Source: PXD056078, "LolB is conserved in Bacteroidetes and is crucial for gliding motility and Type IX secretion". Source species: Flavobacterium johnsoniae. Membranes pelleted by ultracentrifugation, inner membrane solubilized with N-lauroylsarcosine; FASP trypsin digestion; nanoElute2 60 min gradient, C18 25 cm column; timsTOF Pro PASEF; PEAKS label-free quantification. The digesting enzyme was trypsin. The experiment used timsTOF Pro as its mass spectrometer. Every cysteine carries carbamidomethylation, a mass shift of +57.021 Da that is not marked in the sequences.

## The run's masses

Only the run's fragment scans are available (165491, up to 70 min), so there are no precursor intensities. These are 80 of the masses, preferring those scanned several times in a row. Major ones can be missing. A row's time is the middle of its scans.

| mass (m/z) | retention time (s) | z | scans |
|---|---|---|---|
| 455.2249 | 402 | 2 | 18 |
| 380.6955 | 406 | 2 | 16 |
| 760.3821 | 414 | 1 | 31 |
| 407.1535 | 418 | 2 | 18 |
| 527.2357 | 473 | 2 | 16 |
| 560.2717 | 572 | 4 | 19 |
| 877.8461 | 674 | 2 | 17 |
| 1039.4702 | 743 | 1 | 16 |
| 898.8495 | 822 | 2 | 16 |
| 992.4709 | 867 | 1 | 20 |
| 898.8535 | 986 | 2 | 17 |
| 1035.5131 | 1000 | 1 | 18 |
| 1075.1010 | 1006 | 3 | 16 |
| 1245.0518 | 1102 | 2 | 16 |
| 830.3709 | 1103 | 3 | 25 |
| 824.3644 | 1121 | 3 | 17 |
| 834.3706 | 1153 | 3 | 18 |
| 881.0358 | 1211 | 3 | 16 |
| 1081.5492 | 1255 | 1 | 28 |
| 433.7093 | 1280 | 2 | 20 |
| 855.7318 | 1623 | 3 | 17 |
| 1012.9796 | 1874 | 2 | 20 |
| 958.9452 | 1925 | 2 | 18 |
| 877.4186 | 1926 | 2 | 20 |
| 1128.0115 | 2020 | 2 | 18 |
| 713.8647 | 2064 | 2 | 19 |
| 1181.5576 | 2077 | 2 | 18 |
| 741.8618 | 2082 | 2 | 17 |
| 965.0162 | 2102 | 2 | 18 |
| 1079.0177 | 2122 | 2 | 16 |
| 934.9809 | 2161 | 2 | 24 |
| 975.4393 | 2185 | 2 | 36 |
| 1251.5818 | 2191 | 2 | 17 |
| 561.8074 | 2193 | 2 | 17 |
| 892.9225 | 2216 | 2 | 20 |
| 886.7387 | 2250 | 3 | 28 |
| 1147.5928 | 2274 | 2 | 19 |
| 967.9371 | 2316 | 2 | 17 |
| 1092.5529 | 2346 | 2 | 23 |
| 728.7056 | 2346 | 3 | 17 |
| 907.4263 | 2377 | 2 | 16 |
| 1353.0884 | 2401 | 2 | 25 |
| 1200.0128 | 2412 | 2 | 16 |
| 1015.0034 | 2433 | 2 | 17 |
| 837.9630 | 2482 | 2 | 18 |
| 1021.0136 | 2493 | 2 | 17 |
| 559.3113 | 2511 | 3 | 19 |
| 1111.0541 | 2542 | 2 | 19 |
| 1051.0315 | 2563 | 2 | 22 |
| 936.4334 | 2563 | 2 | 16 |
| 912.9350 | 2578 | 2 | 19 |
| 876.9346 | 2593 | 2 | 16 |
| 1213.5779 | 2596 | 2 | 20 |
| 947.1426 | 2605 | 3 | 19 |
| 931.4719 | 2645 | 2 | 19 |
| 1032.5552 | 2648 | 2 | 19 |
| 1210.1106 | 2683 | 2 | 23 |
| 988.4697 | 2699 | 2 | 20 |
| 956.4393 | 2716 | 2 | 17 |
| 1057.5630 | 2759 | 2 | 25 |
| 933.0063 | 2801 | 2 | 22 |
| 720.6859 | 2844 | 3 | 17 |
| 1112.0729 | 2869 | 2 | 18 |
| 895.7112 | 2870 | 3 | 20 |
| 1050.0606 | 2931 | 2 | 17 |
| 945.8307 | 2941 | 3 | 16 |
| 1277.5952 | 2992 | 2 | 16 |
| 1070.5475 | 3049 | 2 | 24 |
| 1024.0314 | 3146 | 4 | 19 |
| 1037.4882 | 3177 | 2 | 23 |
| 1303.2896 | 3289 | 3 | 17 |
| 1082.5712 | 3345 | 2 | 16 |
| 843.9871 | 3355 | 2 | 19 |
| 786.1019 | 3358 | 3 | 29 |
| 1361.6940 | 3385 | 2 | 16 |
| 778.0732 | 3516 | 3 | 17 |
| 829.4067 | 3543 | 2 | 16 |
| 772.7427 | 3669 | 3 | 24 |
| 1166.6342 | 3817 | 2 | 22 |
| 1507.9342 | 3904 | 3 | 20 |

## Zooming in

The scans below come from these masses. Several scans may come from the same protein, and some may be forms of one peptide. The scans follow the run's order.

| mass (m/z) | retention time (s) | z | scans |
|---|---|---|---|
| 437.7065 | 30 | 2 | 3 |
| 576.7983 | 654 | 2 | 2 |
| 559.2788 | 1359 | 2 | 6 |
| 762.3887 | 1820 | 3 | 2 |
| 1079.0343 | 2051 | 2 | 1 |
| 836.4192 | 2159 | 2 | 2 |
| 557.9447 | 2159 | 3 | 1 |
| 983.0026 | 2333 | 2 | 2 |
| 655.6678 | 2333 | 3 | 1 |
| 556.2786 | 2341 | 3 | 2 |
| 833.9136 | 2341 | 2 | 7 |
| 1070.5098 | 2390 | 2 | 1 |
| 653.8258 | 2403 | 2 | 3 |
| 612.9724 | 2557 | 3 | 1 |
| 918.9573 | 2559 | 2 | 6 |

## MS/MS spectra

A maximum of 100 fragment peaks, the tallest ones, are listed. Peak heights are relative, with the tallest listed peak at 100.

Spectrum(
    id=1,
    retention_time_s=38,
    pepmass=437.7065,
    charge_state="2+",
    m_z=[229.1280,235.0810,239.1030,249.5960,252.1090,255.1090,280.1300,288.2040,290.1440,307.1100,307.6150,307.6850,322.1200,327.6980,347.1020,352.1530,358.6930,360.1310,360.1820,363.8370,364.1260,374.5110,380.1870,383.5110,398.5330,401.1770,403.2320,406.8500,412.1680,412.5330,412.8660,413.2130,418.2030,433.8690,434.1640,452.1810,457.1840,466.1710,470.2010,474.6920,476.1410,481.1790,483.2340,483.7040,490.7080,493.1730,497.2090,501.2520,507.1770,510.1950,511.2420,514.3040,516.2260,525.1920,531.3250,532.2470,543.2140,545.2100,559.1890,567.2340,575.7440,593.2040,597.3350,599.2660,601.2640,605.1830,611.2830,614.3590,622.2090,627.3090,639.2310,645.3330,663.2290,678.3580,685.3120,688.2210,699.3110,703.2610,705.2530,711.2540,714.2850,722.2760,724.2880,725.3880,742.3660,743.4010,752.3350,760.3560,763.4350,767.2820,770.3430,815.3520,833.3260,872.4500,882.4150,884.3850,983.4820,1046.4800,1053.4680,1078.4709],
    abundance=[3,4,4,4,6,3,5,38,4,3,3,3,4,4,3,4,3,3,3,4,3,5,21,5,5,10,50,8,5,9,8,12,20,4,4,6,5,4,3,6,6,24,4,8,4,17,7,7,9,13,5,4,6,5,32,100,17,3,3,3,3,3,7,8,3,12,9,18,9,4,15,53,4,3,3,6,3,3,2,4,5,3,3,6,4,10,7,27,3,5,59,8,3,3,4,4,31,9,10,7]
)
Top candidate: NDLNQDR (99%)
From: Hypothetical lipoprotein (Fjoh_1485, A5FJV5)
Assigned peaks: [(290.1440, "y2"), (401.1770, "y3-NH3"), (418.2030, "y3"), (532.2470, "y4"), (627.3090, "y5-H2O"), (645.3330, "y5"), (760.3560, "y6")]

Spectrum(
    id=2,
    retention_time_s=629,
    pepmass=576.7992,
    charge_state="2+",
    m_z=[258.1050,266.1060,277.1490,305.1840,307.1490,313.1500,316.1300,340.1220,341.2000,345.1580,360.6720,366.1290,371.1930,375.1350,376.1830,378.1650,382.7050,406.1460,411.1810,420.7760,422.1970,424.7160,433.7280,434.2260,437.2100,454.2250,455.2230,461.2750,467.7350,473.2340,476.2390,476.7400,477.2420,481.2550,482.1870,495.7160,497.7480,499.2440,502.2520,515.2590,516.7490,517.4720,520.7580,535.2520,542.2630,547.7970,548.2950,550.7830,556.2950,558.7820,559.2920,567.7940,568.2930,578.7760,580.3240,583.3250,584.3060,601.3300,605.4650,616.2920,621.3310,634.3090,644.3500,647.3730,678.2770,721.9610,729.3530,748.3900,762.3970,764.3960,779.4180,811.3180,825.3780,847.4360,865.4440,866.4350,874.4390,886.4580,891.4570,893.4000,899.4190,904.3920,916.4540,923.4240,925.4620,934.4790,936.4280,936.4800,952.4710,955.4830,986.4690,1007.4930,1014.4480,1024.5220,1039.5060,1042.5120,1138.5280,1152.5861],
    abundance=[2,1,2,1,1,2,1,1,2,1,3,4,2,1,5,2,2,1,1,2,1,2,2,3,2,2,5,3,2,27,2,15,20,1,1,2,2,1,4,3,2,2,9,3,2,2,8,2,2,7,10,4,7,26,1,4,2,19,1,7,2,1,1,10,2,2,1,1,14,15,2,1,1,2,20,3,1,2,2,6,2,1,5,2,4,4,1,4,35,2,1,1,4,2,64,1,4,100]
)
Top candidate: LSSTYKPNDK (99%)
From: Hypothetical lipoprotein (Fjoh_1485, A5FJV5)
Assigned peaks: [(371.1930, "b4-H2O"), (376.1830, "y3"), (382.7050, "y6²⁺"), (424.7160, "y7-NH3²⁺"), (455.2230, "y4-H2O"), (467.7350, "y8-H2O²⁺"), (473.2340, "y4"), (476.7400, "y8²⁺"), (567.7940, "prec-H2O²⁺"), (568.2930, "prec-NH3²⁺"), (583.3250, "y5-H2O"), (584.3060, "y5-NH3"), (601.3300, "y5"), (764.3960, "y6"), (847.4360, "y7-H2O"), (865.4440, "y7"), (874.4390, "b8-NH3"), (891.4570, "b8"), (952.4710, "y8"), (1039.5060, "y9"), (1152.5861, "prec")]

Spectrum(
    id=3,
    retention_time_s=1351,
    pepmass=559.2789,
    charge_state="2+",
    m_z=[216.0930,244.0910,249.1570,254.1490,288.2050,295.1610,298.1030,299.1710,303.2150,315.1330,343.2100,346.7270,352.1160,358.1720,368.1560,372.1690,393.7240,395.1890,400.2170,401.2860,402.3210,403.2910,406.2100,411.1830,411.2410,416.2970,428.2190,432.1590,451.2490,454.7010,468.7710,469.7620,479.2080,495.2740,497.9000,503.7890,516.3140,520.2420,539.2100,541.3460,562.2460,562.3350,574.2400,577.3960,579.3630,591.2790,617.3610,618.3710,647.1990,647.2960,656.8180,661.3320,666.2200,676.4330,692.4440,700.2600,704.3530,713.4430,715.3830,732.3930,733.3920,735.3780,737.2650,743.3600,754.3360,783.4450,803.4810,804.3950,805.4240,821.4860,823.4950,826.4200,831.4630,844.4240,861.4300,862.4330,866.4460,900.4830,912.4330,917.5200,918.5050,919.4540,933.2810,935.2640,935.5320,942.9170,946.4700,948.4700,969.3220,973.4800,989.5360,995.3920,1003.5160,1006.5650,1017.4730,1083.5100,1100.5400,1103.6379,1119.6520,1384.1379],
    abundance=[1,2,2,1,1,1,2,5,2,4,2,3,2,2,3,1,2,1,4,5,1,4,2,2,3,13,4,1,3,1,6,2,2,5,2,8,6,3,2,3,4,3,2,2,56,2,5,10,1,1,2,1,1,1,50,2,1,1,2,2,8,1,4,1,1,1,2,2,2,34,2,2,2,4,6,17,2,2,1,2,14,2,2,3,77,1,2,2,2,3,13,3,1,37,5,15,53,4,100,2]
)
Top candidate: QQEDTDLLR (90%)
From: Hypothetical lipoprotein (Fjoh_1485, A5FJV5)
Assigned peaks: [(288.2050, "y2"), (358.1720, "a3"), (368.1560, "b3-H2O"), (401.2860, "y3"), (516.3140, "y4"), (617.3610, "y5"), (732.3930, "y6"), (861.4300, "y7")]

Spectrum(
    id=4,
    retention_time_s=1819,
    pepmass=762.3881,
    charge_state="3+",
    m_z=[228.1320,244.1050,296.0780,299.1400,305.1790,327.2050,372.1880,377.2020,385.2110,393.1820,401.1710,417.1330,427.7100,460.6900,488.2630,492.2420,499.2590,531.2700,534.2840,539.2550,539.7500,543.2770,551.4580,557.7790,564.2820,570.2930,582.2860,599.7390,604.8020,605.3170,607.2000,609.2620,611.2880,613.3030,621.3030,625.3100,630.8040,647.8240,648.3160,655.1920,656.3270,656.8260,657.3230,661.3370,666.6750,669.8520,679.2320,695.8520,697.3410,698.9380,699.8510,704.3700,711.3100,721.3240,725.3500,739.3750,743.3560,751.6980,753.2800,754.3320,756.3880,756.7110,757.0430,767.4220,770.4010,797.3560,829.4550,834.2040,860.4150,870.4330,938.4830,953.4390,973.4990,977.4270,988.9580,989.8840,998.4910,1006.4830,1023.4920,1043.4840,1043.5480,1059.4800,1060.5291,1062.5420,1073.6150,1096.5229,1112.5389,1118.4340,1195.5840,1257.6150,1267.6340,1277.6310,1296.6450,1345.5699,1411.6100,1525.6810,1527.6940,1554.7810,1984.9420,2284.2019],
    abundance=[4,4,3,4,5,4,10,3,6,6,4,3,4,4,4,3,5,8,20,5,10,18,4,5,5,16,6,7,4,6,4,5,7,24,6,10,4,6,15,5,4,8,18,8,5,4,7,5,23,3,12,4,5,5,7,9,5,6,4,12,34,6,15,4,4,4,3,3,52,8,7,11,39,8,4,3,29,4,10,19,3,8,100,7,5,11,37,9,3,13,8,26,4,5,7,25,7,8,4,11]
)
Top candidate: KQDPTSVNQNLSLYYTQSAK (99%)
From: Hypothetical lipoprotein (Fjoh_1485, A5FJV5)
Assigned peaks: [(228.1320, "int. NL"), (305.1790, "y3"), (372.1880, "b3"), (385.2110, "int. PTSV"), (534.2840, "y5"), (570.2930, "b5"), (604.8020, "b11-NH3²⁺"), (613.3030, "b11²⁺"), (647.8240, "b12-H2O²⁺"), (648.3160, "b12-NH3²⁺"), (656.8260, "b12²⁺"), (657.3230, "b6"), (697.3410, "y6"), (699.8510, "y12-NH3²⁺"), (704.3700, "b13-H2O²⁺"), (739.3750, "b7-NH3"), (756.3880, "b7"), (756.7110, "prec-NH3³⁺"), (757.0430, "prec-NH3³⁺ iso1"), (860.4150, "y7"), (870.4330, "b8"), (973.4990, "y8"), (998.4910, "b9"), (1006.4830, "y18-NH3²⁺"), (1043.4840, "y9-NH3"), (1060.5291, "y9"), (1112.5389, "b10")]

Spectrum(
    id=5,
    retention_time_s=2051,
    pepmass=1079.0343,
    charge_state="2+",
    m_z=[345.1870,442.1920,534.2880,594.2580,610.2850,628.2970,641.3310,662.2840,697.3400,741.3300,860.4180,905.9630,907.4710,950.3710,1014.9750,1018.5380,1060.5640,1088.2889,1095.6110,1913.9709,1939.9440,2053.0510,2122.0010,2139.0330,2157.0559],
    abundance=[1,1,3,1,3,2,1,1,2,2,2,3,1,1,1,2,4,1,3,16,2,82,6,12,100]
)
Relative to scan 4, this peptide measures about 128.09 Da lighter. Recurring here: scan 4's y5, y6 and y7. Moved by the same mass: scan 4's b7 to 628.2970 (b6 here).
Top candidate: QDPTSVNQNLSLYYTQSAK (90%)
From: Hypothetical lipoprotein (Fjoh_1485, A5FJV5)
Assigned peaks: [(442.1920, "b4"), (534.2880, "y5"), (610.2850, "b6-H2O"), (628.2970, "b6"), (697.3400, "y6"), (860.4180, "y7"), (1913.9709, "y17"), (2157.0559, "prec")]

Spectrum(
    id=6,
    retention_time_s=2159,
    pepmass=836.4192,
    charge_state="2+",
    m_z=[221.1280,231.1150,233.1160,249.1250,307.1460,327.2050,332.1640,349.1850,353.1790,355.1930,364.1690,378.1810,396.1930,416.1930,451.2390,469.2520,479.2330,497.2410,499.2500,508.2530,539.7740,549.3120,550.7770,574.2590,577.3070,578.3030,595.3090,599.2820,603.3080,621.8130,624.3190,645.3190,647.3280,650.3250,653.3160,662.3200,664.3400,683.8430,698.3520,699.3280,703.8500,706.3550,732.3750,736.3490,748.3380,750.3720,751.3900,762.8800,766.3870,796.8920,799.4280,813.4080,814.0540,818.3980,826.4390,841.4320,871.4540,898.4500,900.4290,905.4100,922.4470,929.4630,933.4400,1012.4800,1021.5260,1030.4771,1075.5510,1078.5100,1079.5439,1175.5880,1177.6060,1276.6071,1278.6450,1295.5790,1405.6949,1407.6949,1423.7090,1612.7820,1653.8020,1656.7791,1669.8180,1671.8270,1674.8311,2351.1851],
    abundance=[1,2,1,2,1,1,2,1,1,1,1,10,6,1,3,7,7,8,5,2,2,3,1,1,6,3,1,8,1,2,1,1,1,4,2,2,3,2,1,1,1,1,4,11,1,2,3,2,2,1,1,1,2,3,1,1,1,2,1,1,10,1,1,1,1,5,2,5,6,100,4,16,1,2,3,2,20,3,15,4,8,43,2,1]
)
Top candidate: FTFTPGVSVHSYAMK (99%)
From: Hypothetical lipoprotein (Fjoh_1485, A5FJV5)
Assigned peaks: [(221.1280, "a2"), (231.1150, "b2-H2O"), (249.1250, "b2"), (332.1640, "y3-NH3"), (349.1850, "y3"), (378.1810, "b3-H2O"), (396.1930, "b3"), (479.2330, "b4-H2O"), (497.2410, "b4"), (539.7740, "y10²⁺"), (577.3070, "int. PGVSVH"), (599.2820, "y5"), (653.3160, "b12-H2O²⁺"), (662.3200, "b12²⁺"), (703.8500, "y13-NH3²⁺"), (732.3750, "b7-H2O"), (736.3490, "y6"), (750.3720, "b7"), (762.8800, "y14²⁺"), (818.3980, "y7-NH3"), (905.4100, "y8-NH3"), (922.4470, "y8"), (1021.5260, "y9"), (1175.5880, "y11"), (1405.6949, "y13-H2O"), (1423.7090, "y13"), (1671.8270, "prec")]

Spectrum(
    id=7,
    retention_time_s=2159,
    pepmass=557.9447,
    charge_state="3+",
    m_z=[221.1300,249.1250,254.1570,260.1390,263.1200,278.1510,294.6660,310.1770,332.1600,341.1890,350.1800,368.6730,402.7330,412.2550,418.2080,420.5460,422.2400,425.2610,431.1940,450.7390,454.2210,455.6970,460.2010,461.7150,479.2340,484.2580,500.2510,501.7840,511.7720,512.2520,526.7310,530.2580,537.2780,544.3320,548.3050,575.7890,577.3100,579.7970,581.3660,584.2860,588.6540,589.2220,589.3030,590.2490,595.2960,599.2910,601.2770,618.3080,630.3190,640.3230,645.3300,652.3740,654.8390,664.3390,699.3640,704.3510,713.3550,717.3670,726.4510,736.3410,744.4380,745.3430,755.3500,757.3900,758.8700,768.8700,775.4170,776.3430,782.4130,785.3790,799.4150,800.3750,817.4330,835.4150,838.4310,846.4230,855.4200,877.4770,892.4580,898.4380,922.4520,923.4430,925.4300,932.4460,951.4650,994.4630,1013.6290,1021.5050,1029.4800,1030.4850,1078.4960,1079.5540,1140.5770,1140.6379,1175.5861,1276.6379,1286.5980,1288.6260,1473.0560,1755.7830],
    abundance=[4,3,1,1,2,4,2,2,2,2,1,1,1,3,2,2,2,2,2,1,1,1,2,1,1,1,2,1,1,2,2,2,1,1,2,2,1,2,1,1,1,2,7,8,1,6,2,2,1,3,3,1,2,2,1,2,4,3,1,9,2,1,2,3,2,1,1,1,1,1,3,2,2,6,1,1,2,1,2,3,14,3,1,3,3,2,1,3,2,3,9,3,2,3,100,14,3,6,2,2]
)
Same neutral mass as scan 6, at another charge and at about the same time. Shared peaks include that scan's b2, y5, y6, y8, y9 and y11.
Top candidate: FTFTPGVSVHSYAMK (99%)
From: Hypothetical lipoprotein (Fjoh_1485, A5FJV5)
Assigned peaks: [(221.1300, "a2"), (249.1250, "b2"), (278.1510, "y2"), (332.1600, "y3-NH3"), (368.6730, "y6²⁺"), (418.2080, "y7²⁺"), (479.2340, "b4-H2O"), (512.2520, "y4"), (537.2780, "b10²⁺"), (577.3100, "int. PGVSVH"), (599.2910, "y5"), (630.3190, "y12-NH3²⁺"), (736.3410, "y6"), (835.4150, "y7"), (922.4520, "y8"), (1021.5050, "y9"), (1175.5861, "y11"), (1276.6379, "y12")]

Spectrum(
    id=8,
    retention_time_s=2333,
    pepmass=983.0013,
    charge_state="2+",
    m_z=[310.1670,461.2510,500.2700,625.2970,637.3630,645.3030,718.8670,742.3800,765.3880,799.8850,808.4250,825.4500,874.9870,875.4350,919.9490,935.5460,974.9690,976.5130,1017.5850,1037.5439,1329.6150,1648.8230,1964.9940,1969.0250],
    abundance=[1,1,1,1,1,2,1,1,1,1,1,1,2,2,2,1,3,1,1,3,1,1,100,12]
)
Top candidate: ESVVNNVADAESIFTNKK (60%)
From: Hypothetical lipoprotein (Fjoh_1485, A5FJV5), if the peptide is right
Assigned peaks: [(625.2970, "b6-H2O"), (637.3630, "y5"), (718.8670, "y13²⁺"), (742.3800, "b7"), (1037.5439, "y9"), (1964.9940, "prec")]

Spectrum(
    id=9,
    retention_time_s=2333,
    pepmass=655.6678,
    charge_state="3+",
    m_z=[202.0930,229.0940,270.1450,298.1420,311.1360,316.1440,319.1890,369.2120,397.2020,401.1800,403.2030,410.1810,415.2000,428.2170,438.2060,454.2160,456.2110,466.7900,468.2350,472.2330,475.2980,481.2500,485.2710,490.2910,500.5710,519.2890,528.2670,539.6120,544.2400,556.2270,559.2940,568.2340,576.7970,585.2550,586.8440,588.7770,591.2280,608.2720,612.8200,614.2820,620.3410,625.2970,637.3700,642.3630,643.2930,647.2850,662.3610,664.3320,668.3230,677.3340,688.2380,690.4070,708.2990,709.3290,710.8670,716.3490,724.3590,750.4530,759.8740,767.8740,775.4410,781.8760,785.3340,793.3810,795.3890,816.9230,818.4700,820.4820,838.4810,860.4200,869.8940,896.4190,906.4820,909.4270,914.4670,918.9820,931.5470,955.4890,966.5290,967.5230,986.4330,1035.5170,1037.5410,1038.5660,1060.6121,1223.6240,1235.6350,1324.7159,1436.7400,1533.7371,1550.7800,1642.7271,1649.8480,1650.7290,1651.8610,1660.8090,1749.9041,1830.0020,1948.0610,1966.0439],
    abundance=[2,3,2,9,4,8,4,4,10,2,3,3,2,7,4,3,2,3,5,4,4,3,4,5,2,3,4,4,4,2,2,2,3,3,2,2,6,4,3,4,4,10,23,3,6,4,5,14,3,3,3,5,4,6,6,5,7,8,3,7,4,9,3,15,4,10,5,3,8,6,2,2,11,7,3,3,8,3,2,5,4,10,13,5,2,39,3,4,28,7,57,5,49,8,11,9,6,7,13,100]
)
Top candidate: ESVVNNVADAESIFTNKK (99%)
From: Hypothetical lipoprotein (Fjoh_1485, A5FJV5)
Assigned peaks: [(298.1420, "b3-H2O"), (316.1440, "b3"), (319.1890, "y5²⁺"), (397.2020, "b4-H2O"), (490.2910, "y4"), (519.2890, "y9²⁺"), (576.7970, "y10²⁺"), (620.3410, "y5-NH3"), (625.2970, "b6-H2O"), (637.3700, "y5"), (643.2930, "b6"), (724.3590, "b7-H2O"), (750.4530, "y6"), (795.3890, "b8-H2O"), (816.9230, "y15-NH3²⁺"), (966.5290, "y8"), (1223.6240, "y11"), (1436.7400, "y13"), (1533.7371, "y14-NH3"), (1550.7800, "y14"), (1649.8480, "y15")]

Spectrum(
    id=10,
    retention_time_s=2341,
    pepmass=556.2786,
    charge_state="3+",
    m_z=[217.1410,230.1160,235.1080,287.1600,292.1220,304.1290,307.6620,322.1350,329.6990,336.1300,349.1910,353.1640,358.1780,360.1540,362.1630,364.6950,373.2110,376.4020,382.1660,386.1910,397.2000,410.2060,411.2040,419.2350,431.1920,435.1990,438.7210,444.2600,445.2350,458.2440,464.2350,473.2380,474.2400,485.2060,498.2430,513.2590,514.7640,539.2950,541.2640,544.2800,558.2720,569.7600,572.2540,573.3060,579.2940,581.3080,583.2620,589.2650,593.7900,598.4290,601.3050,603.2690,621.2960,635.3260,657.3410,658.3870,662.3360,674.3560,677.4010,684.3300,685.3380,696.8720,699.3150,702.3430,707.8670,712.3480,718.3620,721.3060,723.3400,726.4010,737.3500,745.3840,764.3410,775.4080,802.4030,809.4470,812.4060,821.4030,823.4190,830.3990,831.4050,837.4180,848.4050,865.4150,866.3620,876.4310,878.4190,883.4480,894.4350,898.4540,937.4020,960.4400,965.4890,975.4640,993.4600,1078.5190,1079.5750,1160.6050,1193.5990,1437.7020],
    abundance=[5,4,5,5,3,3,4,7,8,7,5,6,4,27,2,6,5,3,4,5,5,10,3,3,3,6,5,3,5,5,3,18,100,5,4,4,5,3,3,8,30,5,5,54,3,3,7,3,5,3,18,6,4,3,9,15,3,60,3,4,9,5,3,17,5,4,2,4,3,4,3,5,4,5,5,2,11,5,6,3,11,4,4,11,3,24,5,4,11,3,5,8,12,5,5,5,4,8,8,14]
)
Top candidate: TQPFDLAGYTVGQNR (99%)
From: Hypothetical lipoprotein (Fjoh_1485, A5FJV5)
Assigned peaks: [(230.1160, "b2"), (287.1600, "y5²⁺"), (360.1540, "int. PFD"), (410.2060, "y7-H2O²⁺"), (438.7210, "y8-H2O²⁺"), (473.2380, "int. PFDL"), (474.2400, "b4"), (573.3060, "y5"), (589.2650, "b5"), (657.3410, "y6-NH3"), (674.3560, "y6"), (684.3300, "b6-H2O"), (702.3430, "b6"), (802.4030, "a8"), (812.4060, "b8-H2O"), (830.3990, "b8"), (837.4180, "y7"), (876.4310, "y8-H2O"), (894.4350, "y8"), (965.4890, "y9"), (975.4640, "b9-H2O"), (993.4600, "b9"), (1193.5990, "b11"), (1437.7020, "y13")]

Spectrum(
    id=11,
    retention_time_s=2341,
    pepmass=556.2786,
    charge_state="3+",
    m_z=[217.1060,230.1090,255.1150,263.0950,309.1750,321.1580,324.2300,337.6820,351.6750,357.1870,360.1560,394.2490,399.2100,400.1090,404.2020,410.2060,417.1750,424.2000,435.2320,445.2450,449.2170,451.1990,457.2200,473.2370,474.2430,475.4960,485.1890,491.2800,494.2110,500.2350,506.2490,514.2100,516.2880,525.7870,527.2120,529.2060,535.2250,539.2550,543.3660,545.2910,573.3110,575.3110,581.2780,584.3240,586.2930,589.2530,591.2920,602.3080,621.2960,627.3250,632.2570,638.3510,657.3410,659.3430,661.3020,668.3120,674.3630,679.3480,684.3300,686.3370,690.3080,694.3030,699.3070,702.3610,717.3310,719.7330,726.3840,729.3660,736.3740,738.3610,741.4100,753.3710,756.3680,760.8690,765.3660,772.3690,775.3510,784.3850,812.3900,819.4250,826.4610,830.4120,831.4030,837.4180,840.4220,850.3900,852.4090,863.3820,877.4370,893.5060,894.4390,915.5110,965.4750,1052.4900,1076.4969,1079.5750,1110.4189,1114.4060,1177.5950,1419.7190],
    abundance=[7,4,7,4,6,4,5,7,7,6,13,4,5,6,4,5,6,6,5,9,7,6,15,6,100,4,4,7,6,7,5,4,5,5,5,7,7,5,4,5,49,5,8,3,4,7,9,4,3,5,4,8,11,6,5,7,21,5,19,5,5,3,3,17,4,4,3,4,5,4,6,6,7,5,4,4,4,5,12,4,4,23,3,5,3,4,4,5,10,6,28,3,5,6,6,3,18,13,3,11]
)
Same precursor as scan 10 and at about the same time. Recurring here: that scan's b4, b5, b8, y5, y6, y7, y8 and y9.
Top candidate: TQPFDLAGYTVGQNR (99%)
From: Hypothetical lipoprotein (Fjoh_1485, A5FJV5)
Assigned peaks: [(230.1090, "b2"), (337.6820, "y6²⁺"), (360.1560, "int. PFD"), (399.2100, "y3-H2O"), (410.2060, "y7-H2O²⁺"), (457.2200, "y4-NH3"), (473.2370, "int. PFDL"), (474.2430, "b4"), (573.3110, "y5"), (589.2530, "b5"), (657.3410, "y6-NH3"), (674.3630, "y6"), (684.3300, "b6-H2O"), (756.3680, "b7-NH3"), (812.3900, "b8-H2O"), (819.4250, "y7-H2O"), (830.4120, "b8"), (837.4180, "y7"), (894.4390, "y8"), (965.4750, "y9"), (1076.4969, "b10-H2O"), (1419.7190, "y13-H2O")]

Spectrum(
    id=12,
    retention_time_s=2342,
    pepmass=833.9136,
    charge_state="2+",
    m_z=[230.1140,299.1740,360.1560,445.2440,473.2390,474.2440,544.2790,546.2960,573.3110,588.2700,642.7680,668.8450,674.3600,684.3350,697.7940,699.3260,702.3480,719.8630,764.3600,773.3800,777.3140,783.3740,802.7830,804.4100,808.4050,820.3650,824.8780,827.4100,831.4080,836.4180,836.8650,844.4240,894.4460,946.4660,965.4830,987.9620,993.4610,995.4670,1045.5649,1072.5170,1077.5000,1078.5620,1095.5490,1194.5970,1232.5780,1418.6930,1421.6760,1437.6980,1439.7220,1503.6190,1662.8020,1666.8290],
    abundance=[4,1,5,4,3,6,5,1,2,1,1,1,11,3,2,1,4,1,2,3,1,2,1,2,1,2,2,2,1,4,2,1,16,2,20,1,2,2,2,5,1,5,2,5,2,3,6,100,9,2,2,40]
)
Same neutral mass as scan 10, in a different charge state and at about the same time. Shared peaks include that scan's b4, b6, b9, y5, y6, y8, y9 and y13.
Top candidate: TQPFDLAGYTVGQNR (99%)
From: Hypothetical lipoprotein (Fjoh_1485, A5FJV5)
Assigned peaks: [(230.1140, "b2"), (299.1740, "a3"), (360.1560, "int. PFD"), (473.2390, "int. PFDL"), (474.2440, "b4"), (544.2790, "int. PFDLA"), (573.3110, "y5"), (674.3600, "y6"), (684.3350, "b6-H2O"), (702.3480, "b6"), (773.3800, "b7"), (894.4460, "y8"), (965.4830, "y9"), (993.4610, "b9"), (1077.5000, "b10-NH3"), (1078.5620, "y10"), (1232.5780, "b12-H2O"), (1437.6980, "y13"), (1666.8290, "prec")]

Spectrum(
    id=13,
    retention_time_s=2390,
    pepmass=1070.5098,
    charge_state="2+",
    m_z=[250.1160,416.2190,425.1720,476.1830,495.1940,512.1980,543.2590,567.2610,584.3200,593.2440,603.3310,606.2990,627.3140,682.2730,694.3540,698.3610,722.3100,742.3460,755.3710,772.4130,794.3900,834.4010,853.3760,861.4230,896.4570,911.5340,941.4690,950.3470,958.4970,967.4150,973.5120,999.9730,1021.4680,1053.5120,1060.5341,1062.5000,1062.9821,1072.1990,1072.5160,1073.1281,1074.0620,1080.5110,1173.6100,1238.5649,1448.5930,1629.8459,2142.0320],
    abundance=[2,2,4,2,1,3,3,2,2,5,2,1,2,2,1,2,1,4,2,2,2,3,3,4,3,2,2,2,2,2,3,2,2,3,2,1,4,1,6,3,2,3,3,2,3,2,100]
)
Compared with scan 4, the neutral mass is about 145.14 Da lighter. Recurring here: that scan's y8 and y9. Shifted by that mass: scan 4's b6 to 512.1980 (b5 here), b10 to 967.4150 (b9 here).
Top candidate: [Gln->pyro-Glu]-QDPTSVNQNLSLYYTQSAK (90%)
From: Hypothetical lipoprotein (Fjoh_1485, A5FJV5)
Assigned peaks: [(416.2190, "y4-NH3"), (425.1720, "b4"), (512.1980, "b5"), (853.3760, "b8"), (967.4150, "b9"), (973.5120, "y8"), (1060.5341, "y9"), (1062.5000, "b10-H2O"), (1080.5110, "b10"), (1173.6100, "y10")]

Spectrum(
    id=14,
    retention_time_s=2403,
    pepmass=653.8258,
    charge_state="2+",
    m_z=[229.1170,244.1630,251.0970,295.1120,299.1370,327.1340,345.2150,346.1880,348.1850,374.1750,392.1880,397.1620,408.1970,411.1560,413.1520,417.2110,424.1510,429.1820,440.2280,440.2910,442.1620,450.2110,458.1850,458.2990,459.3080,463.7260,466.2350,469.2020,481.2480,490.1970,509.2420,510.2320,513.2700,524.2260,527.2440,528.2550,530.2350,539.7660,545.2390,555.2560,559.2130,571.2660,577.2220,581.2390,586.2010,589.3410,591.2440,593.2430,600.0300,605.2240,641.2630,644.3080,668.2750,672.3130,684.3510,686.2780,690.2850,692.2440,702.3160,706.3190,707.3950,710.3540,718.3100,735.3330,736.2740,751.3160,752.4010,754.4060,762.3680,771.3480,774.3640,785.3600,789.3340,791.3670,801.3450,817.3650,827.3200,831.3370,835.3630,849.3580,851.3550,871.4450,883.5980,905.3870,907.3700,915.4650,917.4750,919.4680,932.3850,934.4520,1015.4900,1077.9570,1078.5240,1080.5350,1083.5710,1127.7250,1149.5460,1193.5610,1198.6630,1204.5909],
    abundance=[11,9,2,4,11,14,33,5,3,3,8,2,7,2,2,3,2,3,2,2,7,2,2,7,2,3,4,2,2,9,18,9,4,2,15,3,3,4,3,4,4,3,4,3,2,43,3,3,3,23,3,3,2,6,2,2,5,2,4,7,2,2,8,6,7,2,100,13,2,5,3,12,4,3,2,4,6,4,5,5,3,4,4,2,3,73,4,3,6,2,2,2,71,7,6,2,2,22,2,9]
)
Top candidate: LDYYYMITPK (99%)
From: Hypothetical lipoprotein (Fjoh_1485, A5FJV5)
Assigned peaks: [(229.1170, "b2"), (244.1630, "y2"), (295.1120, "int. YM"), (327.1340, "int. YY"), (345.2150, "y3"), (374.1750, "b3-H2O"), (392.1880, "b3"), (408.1970, "int. YMI"), (440.2910, "y4-H2O"), (442.1620, "int. DYY"), (458.2990, "y4"), (490.1970, "int. YYY"), (509.2420, "int. YMIT"), (539.7660, "y8²⁺"), (555.2560, "b4"), (589.3410, "y5"), (605.2240, "int. DYYY"), (718.3100, "b5"), (752.4010, "y6"), (831.3370, "b6-H2O"), (849.3580, "b6"), (915.4650, "y7"), (1078.5240, "y8"), (1193.5610, "y9")]

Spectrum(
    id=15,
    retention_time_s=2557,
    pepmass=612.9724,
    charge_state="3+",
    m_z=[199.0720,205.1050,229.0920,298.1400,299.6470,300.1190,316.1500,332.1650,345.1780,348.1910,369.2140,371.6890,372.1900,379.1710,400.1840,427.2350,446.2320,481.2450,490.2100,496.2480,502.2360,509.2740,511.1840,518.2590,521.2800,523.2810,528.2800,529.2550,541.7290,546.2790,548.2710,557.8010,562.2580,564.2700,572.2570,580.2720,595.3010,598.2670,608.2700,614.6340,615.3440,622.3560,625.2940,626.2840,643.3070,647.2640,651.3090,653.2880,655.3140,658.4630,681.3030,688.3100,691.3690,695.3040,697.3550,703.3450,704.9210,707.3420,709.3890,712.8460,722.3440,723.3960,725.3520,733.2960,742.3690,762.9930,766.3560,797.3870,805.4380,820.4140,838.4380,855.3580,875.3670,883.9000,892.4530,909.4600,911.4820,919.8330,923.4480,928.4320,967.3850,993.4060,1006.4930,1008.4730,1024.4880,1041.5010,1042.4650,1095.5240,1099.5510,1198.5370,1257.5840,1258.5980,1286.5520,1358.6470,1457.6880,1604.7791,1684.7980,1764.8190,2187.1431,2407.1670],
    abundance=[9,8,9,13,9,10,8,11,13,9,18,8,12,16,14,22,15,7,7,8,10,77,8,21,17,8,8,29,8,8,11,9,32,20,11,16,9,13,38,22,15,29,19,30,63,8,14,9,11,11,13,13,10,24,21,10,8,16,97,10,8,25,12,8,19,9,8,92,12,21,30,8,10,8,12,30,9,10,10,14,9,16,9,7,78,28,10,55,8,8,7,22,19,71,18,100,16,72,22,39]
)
Relative to scan 9, this peptide measures about 128.09 Da lighter. Shared peaks include that scan's b3 and b6. Shifted by that mass: scan 9's y5 to 509.2740 (y4 here), y6 to 622.3560 (y5 here), y8 to 838.4380 (y7 here), y11 to 1095.5240 (y10 here).
Top candidate: ESVVNNVADAESIFTNK (99%)
From: Hypothetical lipoprotein (Fjoh_1485, A5FJV5)
Assigned peaks: [(199.0720, "b2-H2O"), (298.1400, "b3-H2O"), (316.1500, "b3"), (345.1780, "y3-NH3"), (348.1910, "int. SIF"), (400.1840, "int. NVAD"), (446.2320, "y8-H2O²⁺"), (509.2740, "y4"), (529.2550, "b5"), (548.2710, "y10²⁺"), (622.3560, "y5"), (625.2940, "b6-H2O"), (626.2840, "b6-NH3"), (643.3070, "b6"), (691.3690, "y6-H2O"), (703.3450, "y13-NH3²⁺"), (709.3890, "y6"), (725.3520, "b7-NH3"), (742.3690, "b7"), (820.4140, "y7-H2O"), (838.4380, "y7"), (892.4530, "y8-NH3"), (909.4600, "y8"), (928.4320, "b9"), (1006.4930, "y9-H2O"), (1024.4880, "y9"), (1095.5240, "y10"), (1198.5370, "b12-NH3"), (1457.6880, "b14-H2O")]

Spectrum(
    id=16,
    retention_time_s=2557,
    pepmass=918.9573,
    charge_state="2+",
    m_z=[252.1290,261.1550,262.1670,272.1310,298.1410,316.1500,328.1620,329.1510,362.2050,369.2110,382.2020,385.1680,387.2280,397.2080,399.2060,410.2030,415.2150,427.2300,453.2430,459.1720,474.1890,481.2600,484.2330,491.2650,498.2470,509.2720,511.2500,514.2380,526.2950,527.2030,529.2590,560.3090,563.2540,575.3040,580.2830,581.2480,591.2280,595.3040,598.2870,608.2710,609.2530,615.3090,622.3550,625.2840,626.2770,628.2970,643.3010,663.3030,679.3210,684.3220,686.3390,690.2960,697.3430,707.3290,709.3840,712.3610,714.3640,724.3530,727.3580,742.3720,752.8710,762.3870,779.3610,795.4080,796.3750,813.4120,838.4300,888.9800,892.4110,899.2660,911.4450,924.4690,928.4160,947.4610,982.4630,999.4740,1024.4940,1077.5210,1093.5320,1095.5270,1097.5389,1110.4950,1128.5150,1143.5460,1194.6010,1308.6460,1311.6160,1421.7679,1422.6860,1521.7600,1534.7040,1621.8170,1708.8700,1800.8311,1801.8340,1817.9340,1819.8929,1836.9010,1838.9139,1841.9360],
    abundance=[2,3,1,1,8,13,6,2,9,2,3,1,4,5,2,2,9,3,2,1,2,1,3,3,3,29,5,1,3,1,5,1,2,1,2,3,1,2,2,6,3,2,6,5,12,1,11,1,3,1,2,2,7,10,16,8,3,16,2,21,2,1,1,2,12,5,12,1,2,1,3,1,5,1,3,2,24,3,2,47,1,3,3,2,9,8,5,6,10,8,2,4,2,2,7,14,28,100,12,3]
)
Same neutral mass as scan 15, in a different charge state and at about the same time. Shared peaks include scan 15's b6, b7, y4, y5, y6, y7, y9 and y10.
Top candidate: ESVVNNVADAESIFTNK (99%)
From: Hypothetical lipoprotein (Fjoh_1485, A5FJV5)
Assigned peaks: [(261.1550, "y2"), (298.1410, "b3-H2O"), (316.1500, "b3"), (328.1620, "int. VNN"), (362.2050, "y3"), (397.2080, "b4-H2O"), (415.2150, "b4"), (427.2300, "int. VVNN"), (491.2650, "y4-H2O"), (509.2720, "y4"), (511.2500, "b5-H2O"), (529.2590, "b5"), (615.3090, "a6"), (622.3550, "y5"), (626.2770, "b6-NH3"), (643.3010, "b6"), (709.3840, "y6"), (724.3530, "b7-H2O"), (742.3720, "b7"), (752.8710, "y14-NH3²⁺"), (795.4080, "b8-H2O"), (796.3750, "b8-NH3"), (813.4120, "b8"), (838.4300, "y7"), (999.4740, "b10"), (1024.4940, "y9"), (1077.5210, "y10-H2O"), (1095.5270, "y10"), (1110.4950, "b11-H2O"), (1128.5150, "b11"), (1194.6010, "y11"), (1308.6460, "y12"), (1311.6160, "b13-NH3"), (1422.6860, "y13"), (1521.7600, "y14"), (1836.9010, "prec")]

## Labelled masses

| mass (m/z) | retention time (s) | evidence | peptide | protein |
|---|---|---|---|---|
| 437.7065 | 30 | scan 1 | NDLNQDR | Hypothetical lipoprotein (A5FJV5) |
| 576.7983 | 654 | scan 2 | LSSTYKPNDK | Hypothetical lipoprotein (A5FJV5) |
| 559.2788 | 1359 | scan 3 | QQEDTDLLR | Hypothetical lipoprotein (A5FJV5) |
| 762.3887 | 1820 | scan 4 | KQDPTSVNQNLSLYYTQSAK | Hypothetical lipoprotein (A5FJV5) |
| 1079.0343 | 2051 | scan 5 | QDPTSVNQNLSLYYTQSAK | Hypothetical lipoprotein (A5FJV5) |
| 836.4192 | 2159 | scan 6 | FTFTPGVSVHSYAMK | Hypothetical lipoprotein (A5FJV5) |
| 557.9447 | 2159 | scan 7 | FTFTPGVSVHSYAMK | Hypothetical lipoprotein (A5FJV5) |
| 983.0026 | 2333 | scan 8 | ESVVNNVADAESIFTNKK (uncertain) | Hypothetical lipoprotein (A5FJV5), if the peptide is right |
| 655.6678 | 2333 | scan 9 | ESVVNNVADAESIFTNKK | Hypothetical lipoprotein (A5FJV5) |
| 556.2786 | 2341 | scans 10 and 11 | TQPFDLAGYTVGQNR | Hypothetical lipoprotein (A5FJV5) |
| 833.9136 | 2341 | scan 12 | TQPFDLAGYTVGQNR | Hypothetical lipoprotein (A5FJV5) |
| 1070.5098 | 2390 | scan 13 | [Gln->pyro-Glu]-QDPTSVNQNLSLYYTQSAK | Hypothetical lipoprotein (A5FJV5) |
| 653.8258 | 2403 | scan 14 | LDYYYMITPK | Hypothetical lipoprotein (A5FJV5) |
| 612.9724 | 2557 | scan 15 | ESVVNNVADAESIFTNK | Hypothetical lipoprotein (A5FJV5) |
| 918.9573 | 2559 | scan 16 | ESVVNNVADAESIFTNK | Hypothetical lipoprotein (A5FJV5) |

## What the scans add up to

- Scans 1, 2, 3, 4, 5, 6, 7, 9, 10, 11, 12, 13, 14, 15 and 16: 10 peptides of Hypothetical lipoprotein (Fjoh_1485, A5FJV5). These scans cover residues 385-394, 408-453, 477-498, 509-518 and 579-593 of its 895 residues. Scan 8 may belong here too.